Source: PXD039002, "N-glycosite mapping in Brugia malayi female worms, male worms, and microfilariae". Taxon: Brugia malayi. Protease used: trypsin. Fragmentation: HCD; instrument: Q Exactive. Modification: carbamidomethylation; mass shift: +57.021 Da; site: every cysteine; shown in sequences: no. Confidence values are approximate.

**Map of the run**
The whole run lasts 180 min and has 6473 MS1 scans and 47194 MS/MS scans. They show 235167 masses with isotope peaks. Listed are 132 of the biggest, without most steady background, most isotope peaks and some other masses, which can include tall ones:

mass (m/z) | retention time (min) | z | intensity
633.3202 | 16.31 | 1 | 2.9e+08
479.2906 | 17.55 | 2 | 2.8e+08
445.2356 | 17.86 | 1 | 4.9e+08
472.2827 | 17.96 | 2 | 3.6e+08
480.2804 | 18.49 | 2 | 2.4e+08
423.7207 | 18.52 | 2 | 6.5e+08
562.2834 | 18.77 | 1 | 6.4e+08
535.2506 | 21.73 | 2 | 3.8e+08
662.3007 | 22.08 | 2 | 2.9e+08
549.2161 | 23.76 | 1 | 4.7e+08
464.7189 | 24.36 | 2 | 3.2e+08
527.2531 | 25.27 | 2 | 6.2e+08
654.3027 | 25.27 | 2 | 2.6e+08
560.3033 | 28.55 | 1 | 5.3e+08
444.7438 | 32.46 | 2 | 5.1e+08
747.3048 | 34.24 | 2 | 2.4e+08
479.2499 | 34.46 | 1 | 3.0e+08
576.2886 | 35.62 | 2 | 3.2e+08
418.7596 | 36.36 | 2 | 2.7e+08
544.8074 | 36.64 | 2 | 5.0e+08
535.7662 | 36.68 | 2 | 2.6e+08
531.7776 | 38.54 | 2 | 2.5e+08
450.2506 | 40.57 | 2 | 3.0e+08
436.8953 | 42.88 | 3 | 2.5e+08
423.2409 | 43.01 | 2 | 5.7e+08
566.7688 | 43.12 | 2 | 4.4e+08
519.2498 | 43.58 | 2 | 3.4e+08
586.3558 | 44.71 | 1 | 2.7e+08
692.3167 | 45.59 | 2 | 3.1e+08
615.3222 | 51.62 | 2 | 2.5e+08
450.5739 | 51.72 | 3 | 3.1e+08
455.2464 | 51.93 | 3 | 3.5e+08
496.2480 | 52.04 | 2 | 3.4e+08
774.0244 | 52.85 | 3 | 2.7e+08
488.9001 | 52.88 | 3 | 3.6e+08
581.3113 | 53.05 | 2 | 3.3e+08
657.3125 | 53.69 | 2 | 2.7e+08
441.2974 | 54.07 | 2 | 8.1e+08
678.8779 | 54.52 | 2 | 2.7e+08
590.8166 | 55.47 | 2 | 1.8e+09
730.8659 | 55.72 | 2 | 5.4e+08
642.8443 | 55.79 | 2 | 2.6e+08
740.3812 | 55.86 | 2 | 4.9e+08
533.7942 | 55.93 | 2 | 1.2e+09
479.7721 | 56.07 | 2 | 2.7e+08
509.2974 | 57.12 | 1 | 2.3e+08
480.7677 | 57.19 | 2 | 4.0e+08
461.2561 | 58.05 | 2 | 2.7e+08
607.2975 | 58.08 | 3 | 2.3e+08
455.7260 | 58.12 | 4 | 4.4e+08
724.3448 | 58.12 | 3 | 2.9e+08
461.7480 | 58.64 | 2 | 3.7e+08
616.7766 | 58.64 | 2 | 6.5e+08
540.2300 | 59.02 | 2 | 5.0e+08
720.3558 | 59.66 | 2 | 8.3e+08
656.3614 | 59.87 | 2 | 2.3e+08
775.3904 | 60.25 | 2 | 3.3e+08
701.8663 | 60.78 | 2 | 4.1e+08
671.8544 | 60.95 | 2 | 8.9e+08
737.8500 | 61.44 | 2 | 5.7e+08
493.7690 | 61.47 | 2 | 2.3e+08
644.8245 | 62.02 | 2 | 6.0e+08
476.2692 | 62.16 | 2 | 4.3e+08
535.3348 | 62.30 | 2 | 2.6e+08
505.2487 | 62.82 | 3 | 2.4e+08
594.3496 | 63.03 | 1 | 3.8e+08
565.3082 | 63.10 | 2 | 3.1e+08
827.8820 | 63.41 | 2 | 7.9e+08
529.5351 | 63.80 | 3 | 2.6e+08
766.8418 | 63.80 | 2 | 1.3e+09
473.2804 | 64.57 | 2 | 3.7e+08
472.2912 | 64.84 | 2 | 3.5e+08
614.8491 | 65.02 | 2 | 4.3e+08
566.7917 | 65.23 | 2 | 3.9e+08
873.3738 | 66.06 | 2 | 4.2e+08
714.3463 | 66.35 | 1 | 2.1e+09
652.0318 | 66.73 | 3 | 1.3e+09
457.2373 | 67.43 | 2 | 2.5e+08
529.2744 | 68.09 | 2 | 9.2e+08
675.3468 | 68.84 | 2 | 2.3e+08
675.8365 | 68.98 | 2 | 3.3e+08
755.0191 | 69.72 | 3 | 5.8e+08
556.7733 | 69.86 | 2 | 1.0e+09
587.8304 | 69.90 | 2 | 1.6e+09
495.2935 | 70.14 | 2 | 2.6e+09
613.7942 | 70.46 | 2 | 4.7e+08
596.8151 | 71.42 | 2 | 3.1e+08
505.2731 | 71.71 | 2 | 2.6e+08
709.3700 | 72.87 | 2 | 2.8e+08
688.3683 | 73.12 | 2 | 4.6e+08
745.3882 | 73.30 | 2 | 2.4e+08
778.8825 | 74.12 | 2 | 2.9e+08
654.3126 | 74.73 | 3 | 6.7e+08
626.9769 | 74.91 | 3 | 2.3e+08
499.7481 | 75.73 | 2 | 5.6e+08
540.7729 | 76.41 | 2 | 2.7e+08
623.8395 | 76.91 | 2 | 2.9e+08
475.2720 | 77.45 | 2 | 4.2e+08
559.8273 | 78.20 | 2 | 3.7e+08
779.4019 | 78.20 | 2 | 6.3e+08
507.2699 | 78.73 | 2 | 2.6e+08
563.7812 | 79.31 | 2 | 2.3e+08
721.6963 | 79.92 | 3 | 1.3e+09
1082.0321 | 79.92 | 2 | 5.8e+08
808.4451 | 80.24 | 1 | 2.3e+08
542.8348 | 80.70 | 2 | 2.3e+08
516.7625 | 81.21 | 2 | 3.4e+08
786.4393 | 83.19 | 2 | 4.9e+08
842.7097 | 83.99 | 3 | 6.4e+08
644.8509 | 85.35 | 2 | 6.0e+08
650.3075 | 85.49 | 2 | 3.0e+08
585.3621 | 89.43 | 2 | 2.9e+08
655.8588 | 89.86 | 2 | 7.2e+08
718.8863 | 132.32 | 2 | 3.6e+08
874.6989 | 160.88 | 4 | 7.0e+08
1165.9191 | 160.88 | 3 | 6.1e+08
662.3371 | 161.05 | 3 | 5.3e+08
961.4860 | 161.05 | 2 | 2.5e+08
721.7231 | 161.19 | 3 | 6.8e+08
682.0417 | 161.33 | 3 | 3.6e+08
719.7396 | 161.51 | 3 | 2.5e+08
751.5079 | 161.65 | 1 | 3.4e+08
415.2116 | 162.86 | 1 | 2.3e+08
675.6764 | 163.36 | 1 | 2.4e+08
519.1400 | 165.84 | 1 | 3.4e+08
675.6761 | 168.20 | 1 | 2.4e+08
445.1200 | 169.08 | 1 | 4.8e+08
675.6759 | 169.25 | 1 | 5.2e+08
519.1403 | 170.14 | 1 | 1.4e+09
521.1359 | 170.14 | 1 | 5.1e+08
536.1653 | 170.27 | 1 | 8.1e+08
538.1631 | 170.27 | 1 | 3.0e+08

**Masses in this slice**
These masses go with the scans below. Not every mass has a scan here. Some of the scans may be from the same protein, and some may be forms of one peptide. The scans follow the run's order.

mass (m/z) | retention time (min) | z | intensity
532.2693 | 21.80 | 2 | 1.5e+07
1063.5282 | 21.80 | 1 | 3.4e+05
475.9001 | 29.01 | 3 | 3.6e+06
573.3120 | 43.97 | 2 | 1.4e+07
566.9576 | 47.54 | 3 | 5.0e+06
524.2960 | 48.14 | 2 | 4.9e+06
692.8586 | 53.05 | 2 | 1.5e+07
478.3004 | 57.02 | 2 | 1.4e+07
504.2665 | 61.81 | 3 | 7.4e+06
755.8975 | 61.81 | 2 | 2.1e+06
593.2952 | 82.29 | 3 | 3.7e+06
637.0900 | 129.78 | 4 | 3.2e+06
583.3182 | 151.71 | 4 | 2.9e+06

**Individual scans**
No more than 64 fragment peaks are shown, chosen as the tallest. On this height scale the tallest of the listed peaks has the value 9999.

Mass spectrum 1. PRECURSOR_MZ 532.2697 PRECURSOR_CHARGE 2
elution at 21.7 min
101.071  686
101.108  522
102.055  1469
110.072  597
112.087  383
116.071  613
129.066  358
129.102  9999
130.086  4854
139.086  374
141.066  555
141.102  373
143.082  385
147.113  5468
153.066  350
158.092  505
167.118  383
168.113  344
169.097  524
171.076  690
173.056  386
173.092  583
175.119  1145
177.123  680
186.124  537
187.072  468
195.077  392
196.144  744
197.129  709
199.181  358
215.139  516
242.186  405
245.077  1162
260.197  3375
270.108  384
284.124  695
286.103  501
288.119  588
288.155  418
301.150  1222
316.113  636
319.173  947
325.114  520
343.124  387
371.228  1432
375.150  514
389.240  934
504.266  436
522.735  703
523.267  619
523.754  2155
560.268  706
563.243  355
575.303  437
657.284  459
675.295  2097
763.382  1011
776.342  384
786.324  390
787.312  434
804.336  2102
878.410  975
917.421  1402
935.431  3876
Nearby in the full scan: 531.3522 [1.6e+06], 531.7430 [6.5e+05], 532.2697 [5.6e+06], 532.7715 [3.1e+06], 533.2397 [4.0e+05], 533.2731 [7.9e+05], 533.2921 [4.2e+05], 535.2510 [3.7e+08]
Likeliest peptide: KGDSTADELK
Match probability: 0.99
Protein: 60S ribosomal protein L13 (bma-rpl-13, A0A1S0T0D4)
What each peak is: a1+ 101.108; imm. E 102.055; y1-H2O+ 129.102; y1-NH3+ 130.086; y1+ 147.113; b2-H2O+ 168.113; b2-NH3+ 169.097; internal-GD 173.056; internal-TA 173.092; b2+ 186.124; internal-AD 187.072; y2-H2O+ 242.186; internal-DE 245.077; y2+ 260.197; internal-TAD-H2O 270.108; b3-NH3+ 284.124; internal-TAD 288.119; y5++ 288.155; b3+ 301.150; internal-ADE 316.113; y3-H2O+ 371.228; internal-DSTA 375.150; y3+ 389.240; y4+ 504.266; precursor-NH3++ 523.754; b6+ 560.268; y5+ 575.303; b7-H2O+ 657.284; b7+ 675.295; y7+ 763.382; a8+ 776.342; b8-H2O+ 786.324; b8-NH3+ 787.312; b8+ 804.336; y8+ 878.410; b9+ 917.421; y9+ 935.431

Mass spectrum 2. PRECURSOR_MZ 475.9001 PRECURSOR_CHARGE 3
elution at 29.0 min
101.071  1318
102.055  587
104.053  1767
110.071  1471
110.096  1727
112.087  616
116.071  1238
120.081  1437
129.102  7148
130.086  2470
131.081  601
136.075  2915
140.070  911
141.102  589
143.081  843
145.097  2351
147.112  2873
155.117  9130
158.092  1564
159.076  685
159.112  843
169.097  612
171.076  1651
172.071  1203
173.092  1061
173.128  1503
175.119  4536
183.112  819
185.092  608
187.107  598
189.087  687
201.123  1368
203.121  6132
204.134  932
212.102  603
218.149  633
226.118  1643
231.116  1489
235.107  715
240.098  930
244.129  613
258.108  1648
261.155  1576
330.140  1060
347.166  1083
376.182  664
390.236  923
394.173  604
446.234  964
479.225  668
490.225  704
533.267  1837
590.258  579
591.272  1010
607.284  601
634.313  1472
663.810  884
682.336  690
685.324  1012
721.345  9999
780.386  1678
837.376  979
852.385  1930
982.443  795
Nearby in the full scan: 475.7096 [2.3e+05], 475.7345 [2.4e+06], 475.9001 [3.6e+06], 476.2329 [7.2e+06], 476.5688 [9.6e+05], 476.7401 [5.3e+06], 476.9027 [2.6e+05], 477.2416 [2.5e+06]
Likeliest peptide: VTDKYEVTNDGGK
Match probability: 0.99
Protein: Dolichyl-diphosphooligosaccharide--protein glycosyltransferase subunit 1 (Bma-ribo-1, A0A0K0JKY4)
What each peak is: imm. E 102.055; y1-H2O+ 129.102; y1-NH3+ 130.086; y3++ 131.081; imm. Y 136.075; y1+ 147.112; a2+ 173.128; b2-H2O+ 183.112; y2-NH3+ 187.107; b2+ 201.123; y2+ 204.134; y3-NH3+ 244.129; y3+ 261.155; y4+ 376.182; y5+ 490.225; y6+ 591.272; y12++ 663.810; y9+ 982.443

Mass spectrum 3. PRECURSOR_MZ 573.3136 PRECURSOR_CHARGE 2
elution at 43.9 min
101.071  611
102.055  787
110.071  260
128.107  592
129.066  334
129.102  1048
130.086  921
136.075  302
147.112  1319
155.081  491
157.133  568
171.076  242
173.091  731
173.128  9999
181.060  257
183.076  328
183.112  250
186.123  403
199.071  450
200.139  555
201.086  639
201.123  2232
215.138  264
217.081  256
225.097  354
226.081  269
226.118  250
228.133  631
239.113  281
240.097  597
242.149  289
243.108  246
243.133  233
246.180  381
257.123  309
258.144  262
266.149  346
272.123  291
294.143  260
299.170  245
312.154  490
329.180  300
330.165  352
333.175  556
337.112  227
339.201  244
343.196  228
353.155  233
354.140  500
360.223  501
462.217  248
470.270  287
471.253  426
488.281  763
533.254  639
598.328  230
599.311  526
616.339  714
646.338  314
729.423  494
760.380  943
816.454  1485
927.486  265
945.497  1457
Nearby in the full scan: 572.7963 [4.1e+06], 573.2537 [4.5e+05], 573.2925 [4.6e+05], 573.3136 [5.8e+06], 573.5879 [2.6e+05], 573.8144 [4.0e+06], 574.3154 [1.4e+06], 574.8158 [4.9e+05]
Likeliest peptide: SLESLQQNVK
Match probability: 0.99
Protein: 60S ribosomal protein L13 (bma-rpl-13, A0A1S0T0D4)
What each peak is: imm. Q 101.071; imm. E 102.055; y1-H2O+ 129.102; y1-NH3+ 130.086; y1+ 147.112; a2+ 173.128; b2-H2O+ 183.112; internal-ES-H2O 199.071; b2+ 201.123; internal-LE-CO 215.138; internal-ES 217.081; internal-LQ 242.149; internal-QN 243.108; internal-LE 243.133; y2+ 246.180; internal-QQ 257.123; b3-H2O+ 312.154; internal-SLQ 329.180; b3+ 330.165; y3-NH3+ 343.196; y3+ 360.223; y4-H2O+ 470.270; y4-NH3+ 471.253; y4+ 488.281; y5-NH3+ 599.311; y5+ 616.339; y6+ 729.423; y7+ 816.454; y8-H2O+ 927.486; y8+ 945.497
Likely also present: EAAINIAEGEK, 2+, precursor 572.80. Ions: b2+ 201.086; b3+ 272.123; y3+ 333.175; y4+ 462.217; y5+ 533.254; y6+ 646.338; y7+ 760.380

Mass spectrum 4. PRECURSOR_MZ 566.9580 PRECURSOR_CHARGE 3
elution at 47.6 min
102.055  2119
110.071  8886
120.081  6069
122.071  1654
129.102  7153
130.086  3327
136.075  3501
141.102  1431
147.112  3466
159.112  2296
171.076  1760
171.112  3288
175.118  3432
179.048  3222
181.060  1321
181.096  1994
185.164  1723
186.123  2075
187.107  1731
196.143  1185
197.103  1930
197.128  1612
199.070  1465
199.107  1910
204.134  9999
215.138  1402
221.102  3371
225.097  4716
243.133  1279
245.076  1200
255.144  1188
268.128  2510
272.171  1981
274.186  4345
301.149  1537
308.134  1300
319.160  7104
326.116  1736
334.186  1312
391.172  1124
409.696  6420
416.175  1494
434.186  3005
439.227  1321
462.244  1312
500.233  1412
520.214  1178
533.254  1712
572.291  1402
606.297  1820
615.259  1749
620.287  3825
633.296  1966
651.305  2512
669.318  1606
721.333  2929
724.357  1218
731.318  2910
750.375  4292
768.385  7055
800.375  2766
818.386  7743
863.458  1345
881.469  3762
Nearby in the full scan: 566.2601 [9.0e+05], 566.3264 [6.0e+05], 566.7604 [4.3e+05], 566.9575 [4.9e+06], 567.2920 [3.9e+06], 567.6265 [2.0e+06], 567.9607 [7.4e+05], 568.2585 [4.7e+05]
Likeliest peptide: LESHTTVLPTSVDN[Deamidated]GK
Match probability: 0.99
Protein: Dolichyl-diphosphooligosaccharide--protein glycosyltransferase subunit 1 (Bma-ribo-1, A0A0K0JKY4)
What each peak is: imm. E 102.055; imm. H 110.071; y1-H2O+ 129.102; y1-NH3+ 130.086; y1+ 147.112; internal-PT-CO 171.112; internal-PT-H2O 181.096; y2-H2O+ 186.123; y2-NH3+ 187.107; internal-SH-CO 197.103; internal-PT 199.107; y2+ 204.134; a2+ 215.138; internal-SH 225.097; b2+ 243.133; y3-H2O+ 301.149; y3+ 319.160; y8++ 409.696; y4-H2O+ 416.175; y4+ 434.186; internal-HTTV 439.227; internal-PTSVD 500.233; y5+ 533.254; internal-PTSVDN[Deamidated] 615.259; y6+ 620.287; b6-H2O+ 651.305; b6+ 669.318; y7+ 721.333; b7-H2O+ 750.375; b7+ 768.385; y8-H2O+ 800.375; y8+ 818.386; b8-H2O+ 863.458; b8+ 881.469

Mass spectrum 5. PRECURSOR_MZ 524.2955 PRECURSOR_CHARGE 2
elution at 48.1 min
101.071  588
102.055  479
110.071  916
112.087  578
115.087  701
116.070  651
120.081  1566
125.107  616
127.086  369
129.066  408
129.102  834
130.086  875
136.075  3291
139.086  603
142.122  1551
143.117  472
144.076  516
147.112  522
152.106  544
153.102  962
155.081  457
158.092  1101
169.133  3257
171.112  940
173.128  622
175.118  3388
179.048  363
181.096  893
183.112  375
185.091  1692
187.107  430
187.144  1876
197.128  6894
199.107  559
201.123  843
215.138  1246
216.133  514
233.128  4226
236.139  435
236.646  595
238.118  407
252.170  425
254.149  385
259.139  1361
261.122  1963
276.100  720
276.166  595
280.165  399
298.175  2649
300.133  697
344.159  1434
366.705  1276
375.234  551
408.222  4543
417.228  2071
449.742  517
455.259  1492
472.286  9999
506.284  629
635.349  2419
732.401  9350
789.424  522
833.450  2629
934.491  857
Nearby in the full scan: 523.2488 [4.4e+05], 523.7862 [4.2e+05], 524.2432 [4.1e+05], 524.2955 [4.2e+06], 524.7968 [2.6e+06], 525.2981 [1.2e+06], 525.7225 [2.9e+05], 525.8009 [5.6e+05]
Likeliest peptide: LTTPYPVTR
Match probability: 0.99
Protein: Dolichyl-diphosphooligosaccharide--protein glycosyltransferase subunit 1 (Bma-ribo-1, A0A0K0JKY4)
What each peak is: imm. R-NH3 112.087; imm. Y 136.075; y1-NH3+ 158.092; internal-TP-CO 171.112; internal-VT-CO 173.128; y1+ 175.118; internal-TP-H2O 181.096; internal-VT-H2O 183.112; a2+ 187.144; b2-H2O+ 197.128; internal-TP 199.107; internal-VT 201.123; b2+ 215.138; internal-PY-CO 233.128; y4++ 236.646; y2-NH3+ 259.139; internal-PY 261.122; y2+ 276.166; b3-H2O+ 298.175; y6++ 366.705; y3+ 375.234; y7-H2O++ 408.222; y7++ 417.228; y4-NH3+ 455.259; y4+ 472.286; y5+ 635.349; y6+ 732.401; y7+ 833.450; y8+ 934.491

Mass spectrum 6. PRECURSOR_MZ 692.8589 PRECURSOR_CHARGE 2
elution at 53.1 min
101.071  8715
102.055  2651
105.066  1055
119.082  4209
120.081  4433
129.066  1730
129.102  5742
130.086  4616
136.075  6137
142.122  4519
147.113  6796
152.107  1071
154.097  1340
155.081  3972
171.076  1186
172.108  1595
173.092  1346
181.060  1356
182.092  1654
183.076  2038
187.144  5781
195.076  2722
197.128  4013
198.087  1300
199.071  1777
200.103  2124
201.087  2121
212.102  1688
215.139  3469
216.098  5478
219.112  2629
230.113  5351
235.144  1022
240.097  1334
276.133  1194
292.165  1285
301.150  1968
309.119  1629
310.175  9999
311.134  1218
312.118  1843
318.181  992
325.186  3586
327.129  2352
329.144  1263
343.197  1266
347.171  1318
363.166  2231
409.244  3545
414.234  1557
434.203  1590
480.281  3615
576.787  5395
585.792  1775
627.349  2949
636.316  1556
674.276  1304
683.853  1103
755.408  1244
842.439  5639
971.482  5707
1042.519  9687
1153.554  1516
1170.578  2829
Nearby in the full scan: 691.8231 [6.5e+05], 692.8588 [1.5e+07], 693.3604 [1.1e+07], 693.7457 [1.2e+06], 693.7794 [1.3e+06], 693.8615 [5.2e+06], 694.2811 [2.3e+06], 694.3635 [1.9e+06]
Likeliest peptide: ITQAESQFAVYK
Match probability: 0.99
Protein: Dolichyl-diphosphooligosaccharide--protein glycosyltransferase subunit 1 (Bma-ribo-1, A0A0K0JKY4)
What each peak is: imm. Q 101.071; imm. E 102.055; imm. F 120.081; y1-H2O+ 129.102; y1-NH3+ 130.086; imm. Y 136.075; y1+ 147.113; internal-QA-CO 172.108; internal-AE-CO 173.092; internal-AE-H2O 183.076; a2+ 187.144; b2-H2O+ 197.128; internal-SQ-H2O 198.087; internal-QA 200.103; internal-AE 201.087; internal-TQ-H2O 212.102; b2+ 215.139; internal-SQ 216.098; internal-FA 219.112; internal-TQ 230.113; internal-QF 276.133; y2-H2O+ 292.165; internal-TQA 301.150; y2+ 310.175; internal-QAE-H2O 311.134; internal-FAV 318.181; b3-H2O+ 325.186; internal-QAE 329.144; b3+ 343.197; internal-QFA 347.171; internal-SQF 363.166; y3+ 409.244; b4+ 414.234; internal-SQFA 434.203; y4+ 480.281; y10-H2O++ 576.787; y10++ 585.792; y5+ 627.349; y11++ 636.316; precursor-H2O++ 683.853; y6+ 755.408; y7+ 842.439; y8+ 971.482; y9+ 1042.519; y10-NH3+ 1153.554; y10+ 1170.578

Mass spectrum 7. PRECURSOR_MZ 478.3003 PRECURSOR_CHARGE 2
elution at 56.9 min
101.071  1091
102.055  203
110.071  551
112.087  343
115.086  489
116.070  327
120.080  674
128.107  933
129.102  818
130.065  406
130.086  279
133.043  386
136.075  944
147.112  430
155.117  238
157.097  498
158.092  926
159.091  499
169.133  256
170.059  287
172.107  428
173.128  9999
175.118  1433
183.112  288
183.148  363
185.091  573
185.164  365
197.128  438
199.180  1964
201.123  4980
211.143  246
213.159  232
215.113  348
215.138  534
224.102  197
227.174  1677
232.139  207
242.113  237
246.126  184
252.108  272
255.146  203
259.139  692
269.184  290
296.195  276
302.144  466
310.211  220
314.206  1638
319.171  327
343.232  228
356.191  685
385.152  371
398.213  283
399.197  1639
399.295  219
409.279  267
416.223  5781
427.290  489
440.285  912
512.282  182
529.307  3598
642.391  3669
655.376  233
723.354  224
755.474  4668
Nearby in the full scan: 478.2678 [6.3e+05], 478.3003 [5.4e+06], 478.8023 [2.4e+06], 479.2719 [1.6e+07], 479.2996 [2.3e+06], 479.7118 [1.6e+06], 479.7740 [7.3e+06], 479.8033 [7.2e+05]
Likeliest peptide: TVILLPSGR
Match probability: 0.99
Protein: Dolichyl-diphosphooligosaccharide--protein glycosyltransferase subunit 1 (Bma-ribo-1, A0A0K0JKY4)
What each peak is: imm. R-NH3 112.087; internal-PS-CO 157.097; y1-NH3+ 158.092; a2+ 173.128; y1+ 175.118; b2-H2O+ 183.112; internal-LP-CO 183.148; internal-PS 185.091; internal-VI-CO 185.164; internal-IL-CO 199.180; b2+ 201.123; internal-LP 211.143; internal-VI 213.159; y2-NH3+ 215.113; internal-PSG-H2O 224.102; internal-IL 227.174; y2+ 232.139; internal-PSG 242.113; b3-H2O+ 296.195; y3-NH3+ 302.144; b3+ 314.206; y3+ 319.171; y4-H2O+ 398.213; y4-NH3+ 399.197; a4+ 399.295; b4-H2O+ 409.279; y4+ 416.223; b4+ 427.290; y5-NH3+ 512.282; y5+ 529.307; y6+ 642.391; y7+ 755.474

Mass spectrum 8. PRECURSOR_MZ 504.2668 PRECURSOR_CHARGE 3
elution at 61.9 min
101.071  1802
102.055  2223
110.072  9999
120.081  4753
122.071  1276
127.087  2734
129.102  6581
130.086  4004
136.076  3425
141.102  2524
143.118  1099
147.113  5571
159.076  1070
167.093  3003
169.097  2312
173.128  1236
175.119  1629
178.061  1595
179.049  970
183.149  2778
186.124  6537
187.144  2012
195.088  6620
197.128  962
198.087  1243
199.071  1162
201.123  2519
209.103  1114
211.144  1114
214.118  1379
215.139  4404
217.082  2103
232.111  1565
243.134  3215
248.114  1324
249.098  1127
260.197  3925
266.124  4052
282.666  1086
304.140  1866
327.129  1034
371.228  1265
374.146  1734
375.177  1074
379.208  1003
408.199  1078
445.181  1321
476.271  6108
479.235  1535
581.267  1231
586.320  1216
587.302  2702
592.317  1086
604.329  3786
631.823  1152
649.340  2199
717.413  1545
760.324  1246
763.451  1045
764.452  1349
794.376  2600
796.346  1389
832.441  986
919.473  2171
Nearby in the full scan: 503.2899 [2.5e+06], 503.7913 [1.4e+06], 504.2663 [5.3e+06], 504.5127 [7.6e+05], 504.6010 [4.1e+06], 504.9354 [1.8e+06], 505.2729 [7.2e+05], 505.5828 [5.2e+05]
Likeliest peptide: NVGHAISDLQSELK
Match probability: 0.99
Protein: Dolichyl-diphosphooligosaccharide--protein glycosyltransferase subunit 1 (Bma-ribo-1, A0A0K0JKY4)
What each peak is: imm. Q 101.071; imm. E 102.055; imm. H 110.072; y1-H2O+ 129.102; y1-NH3+ 130.086; y1+ 147.113; a2+ 186.124; b2+ 214.118; y2+ 260.197; internal-GHA 266.124; y3-H2O+ 371.228; internal-GHAI 379.208; b4+ 408.199; y4+ 476.271; b5+ 479.235; y5-H2O+ 586.320; y5-NH3+ 587.302; b6+ 592.317; y5+ 604.329; y12++ 649.340; y6+ 717.413; b8+ 794.376; y7+ 832.441; y8+ 919.473

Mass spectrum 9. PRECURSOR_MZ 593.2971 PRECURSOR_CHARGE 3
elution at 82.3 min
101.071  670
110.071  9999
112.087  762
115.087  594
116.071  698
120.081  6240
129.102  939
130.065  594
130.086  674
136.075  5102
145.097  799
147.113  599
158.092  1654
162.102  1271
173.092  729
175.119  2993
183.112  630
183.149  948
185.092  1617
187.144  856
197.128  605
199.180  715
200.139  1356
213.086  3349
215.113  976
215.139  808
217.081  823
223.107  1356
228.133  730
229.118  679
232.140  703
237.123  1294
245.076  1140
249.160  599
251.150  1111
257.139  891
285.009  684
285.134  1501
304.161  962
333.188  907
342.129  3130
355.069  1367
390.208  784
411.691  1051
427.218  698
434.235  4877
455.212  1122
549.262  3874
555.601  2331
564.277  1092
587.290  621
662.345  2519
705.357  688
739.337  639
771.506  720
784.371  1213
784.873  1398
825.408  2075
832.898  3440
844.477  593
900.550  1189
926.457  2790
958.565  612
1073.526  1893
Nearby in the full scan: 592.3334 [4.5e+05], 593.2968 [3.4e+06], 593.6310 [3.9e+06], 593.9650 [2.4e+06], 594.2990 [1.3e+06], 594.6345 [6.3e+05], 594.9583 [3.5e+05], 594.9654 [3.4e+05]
Likeliest peptide: LPDELHFTYLDTTGR
Match probability: 0.99
Protein: Dolichyl-diphosphooligosaccharide--protein glycosyltransferase subunit 1 (Bma-ribo-1, A0A0K0JKY4)
What each peak is: imm. H 110.071; imm. R-NH3 112.087; imm. F 120.081; imm. Y 136.075; y1-NH3+ 158.092; y1+ 175.119; a2+ 183.149; internal-PD-CO 185.092; internal-PD 213.086; y2-NH3+ 215.113; internal-DT 217.081; internal-LD 229.118; y2+ 232.140; internal-DE 245.076; internal-LH 251.150; internal-HF-CO 257.139; internal-HF 285.134; y3+ 333.188; internal-PDE 342.129; a4+ 427.218; y4+ 434.235; b4+ 455.212; y5+ 549.262; y14+++ 555.601; precursor-H2O+++ 587.290; y6+ 662.345; b6+ 705.357; internal-PDELHF 739.337; y13++ 784.371; y13++ isotope 784.873; y7+ 825.408; y14++ 832.898; y8+ 926.457; y9+ 1073.526

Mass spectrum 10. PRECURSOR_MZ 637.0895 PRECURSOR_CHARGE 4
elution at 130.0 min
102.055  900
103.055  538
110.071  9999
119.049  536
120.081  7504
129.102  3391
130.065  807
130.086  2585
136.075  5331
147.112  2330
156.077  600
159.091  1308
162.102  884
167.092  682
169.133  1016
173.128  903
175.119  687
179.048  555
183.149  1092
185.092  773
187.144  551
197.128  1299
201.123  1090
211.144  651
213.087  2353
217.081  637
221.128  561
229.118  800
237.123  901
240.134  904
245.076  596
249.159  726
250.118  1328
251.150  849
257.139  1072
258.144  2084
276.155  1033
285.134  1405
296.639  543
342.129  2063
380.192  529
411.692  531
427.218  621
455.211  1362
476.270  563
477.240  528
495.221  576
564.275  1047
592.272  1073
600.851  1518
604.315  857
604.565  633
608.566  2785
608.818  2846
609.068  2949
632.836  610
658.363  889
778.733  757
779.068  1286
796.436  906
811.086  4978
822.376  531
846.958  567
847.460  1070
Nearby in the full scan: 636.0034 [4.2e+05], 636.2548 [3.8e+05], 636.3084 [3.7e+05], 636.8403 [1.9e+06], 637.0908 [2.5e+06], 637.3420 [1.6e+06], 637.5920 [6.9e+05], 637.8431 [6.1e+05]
Likeliest peptide: LPDELHFTYLDTTGRPVITVEK isolated at M+1
Match probability: 0.90
Protein: Dolichyl-diphosphooligosaccharide--protein glycosyltransferase subunit 1 (Bma-ribo-1, A0A0K0JKY4)
What each peak is: imm. E 102.055; imm. H 110.071; imm. F 120.081; y1-H2O+ 129.102; y1-NH3+ 130.086; imm. Y 136.075; y1+ 147.112; internal-PV-CO 169.133; internal-TV-CO 173.128; a2+ 183.149; internal-PD-CO 185.092; internal-PV 197.128; internal-TV 201.123; b2+ 211.144; internal-PD 213.087; internal-DT 217.081; internal-LD 229.118; internal-DE 245.076; internal-LH 251.150; internal-HF-CO 257.139; y2-H2O+ 258.144; y2+ 276.155; internal-HF 285.134; internal-PDE 342.129; internal-ELH 380.192; a4+ 427.218; b4+ 455.211; y4+ 476.270; b8++ 477.240; internal-DELH 495.221; internal-PDELH 592.272; y11++ 600.851; y21++++ 608.566; y21++++ isotope 608.818; y21++++ 2nd isotope 609.068; y12++ 658.363; y20+++ 778.733; y20+++ isotope 779.068; y14++ 796.436; y21+++ 811.086; y15++ 846.958; y15++ isotope 847.460

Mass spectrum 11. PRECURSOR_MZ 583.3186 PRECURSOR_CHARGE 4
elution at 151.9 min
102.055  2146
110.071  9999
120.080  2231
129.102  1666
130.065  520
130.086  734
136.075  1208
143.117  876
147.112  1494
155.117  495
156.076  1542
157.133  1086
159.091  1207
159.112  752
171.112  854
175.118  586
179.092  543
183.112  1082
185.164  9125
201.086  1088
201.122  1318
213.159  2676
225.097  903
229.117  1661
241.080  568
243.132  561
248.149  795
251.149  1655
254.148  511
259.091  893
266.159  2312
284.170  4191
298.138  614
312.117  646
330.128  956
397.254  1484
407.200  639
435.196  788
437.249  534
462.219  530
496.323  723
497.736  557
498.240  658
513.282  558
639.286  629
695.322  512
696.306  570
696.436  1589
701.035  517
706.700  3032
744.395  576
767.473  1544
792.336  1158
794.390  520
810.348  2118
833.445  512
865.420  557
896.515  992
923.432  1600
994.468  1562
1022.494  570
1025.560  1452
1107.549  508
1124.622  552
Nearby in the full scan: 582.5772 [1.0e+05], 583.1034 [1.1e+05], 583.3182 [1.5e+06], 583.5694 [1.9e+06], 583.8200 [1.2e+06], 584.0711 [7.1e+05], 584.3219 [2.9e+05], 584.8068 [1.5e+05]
Likeliest peptide: VIEVSHWGNIAVEEAISVIHK
Match probability: 0.99
Protein: Dolichyl-diphosphooligosaccharide--protein glycosyltransferase subunit 1 (Bma-ribo-1, A0A0K0JKY4)
What each peak is: imm. E 102.055; imm. H 110.071; y1-H2O+ 129.102; y1-NH3+ 130.086; internal-AV-CO 143.117; y1+ 147.112; imm. W 159.091; internal-AV 171.112; internal-IS-H2O 183.112; a2+ 185.164; internal-EA 201.086; internal-IS 201.122; b2+ 213.159; internal-SH 225.097; internal-EV 229.117; internal-EE-H2O 241.080; internal-IE 243.132; internal-IH 251.149; internal-EE 259.091; y2-H2O+ 266.159; y2+ 284.170; internal-EEA-H2O 312.117; internal-EEA 330.128; y3+ 397.254; internal-SVIH 437.249; y4+ 496.323; y9++ 513.282; y6+ 696.436; y19+++ 706.700; y20+++ 744.395; y7+ 767.473; y15++ 833.445; y8+ 896.515; b9+ 1022.494; y9+ 1025.560; y10+ 1124.622

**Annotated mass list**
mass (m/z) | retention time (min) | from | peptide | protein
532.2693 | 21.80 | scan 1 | KGDSTADELK | bma-rpl-13
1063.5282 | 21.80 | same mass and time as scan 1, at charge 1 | KGDSTADELK | bma-rpl-13
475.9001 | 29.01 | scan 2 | VTDKYEVTNDGGK | Bma-ribo-1
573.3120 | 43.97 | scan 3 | SLESLQQNVK | bma-rpl-13
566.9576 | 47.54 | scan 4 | LESHTTVLPTSVDN[Deamidated]GK | Bma-ribo-1
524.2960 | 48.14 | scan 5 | LTTPYPVTR | Bma-ribo-1
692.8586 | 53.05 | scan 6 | ITQAESQFAVYK | Bma-ribo-1
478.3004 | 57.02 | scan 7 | TVILLPSGR | Bma-ribo-1
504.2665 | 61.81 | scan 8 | NVGHAISDLQSELK | Bma-ribo-1
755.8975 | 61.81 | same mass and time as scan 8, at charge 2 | NVGHAISDLQSELK | Bma-ribo-1
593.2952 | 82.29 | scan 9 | LPDELHFTYLDTTGR | Bma-ribo-1
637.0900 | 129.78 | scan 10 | LPDELHFTYLDTTGRPVITVEK isolated at M+1 | Bma-ribo-1
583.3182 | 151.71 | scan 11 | VIEVSHWGNIAVEEAISVIHK | Bma-ribo-1

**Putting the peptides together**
- Scans 1 and 3: 2 peptides of 60S ribosomal protein L13 (bma-rpl-13, A0A1S0T0D4). These scans cover residues 106-115 and 136-145 of its 212 residues.
- Scans 2, 4, 5, 6, 7, 8, 9, 10 and 11: 9 peptides of Dolichyl-diphosphooligosaccharide--protein glycosyltransferase subunit 1 (Bma-ribo-1, A0A0K0JKY4). These scans cover residues 46-58, 141-152, 168-192, 228-248, 379-409 and 521-534 of its 603 residues.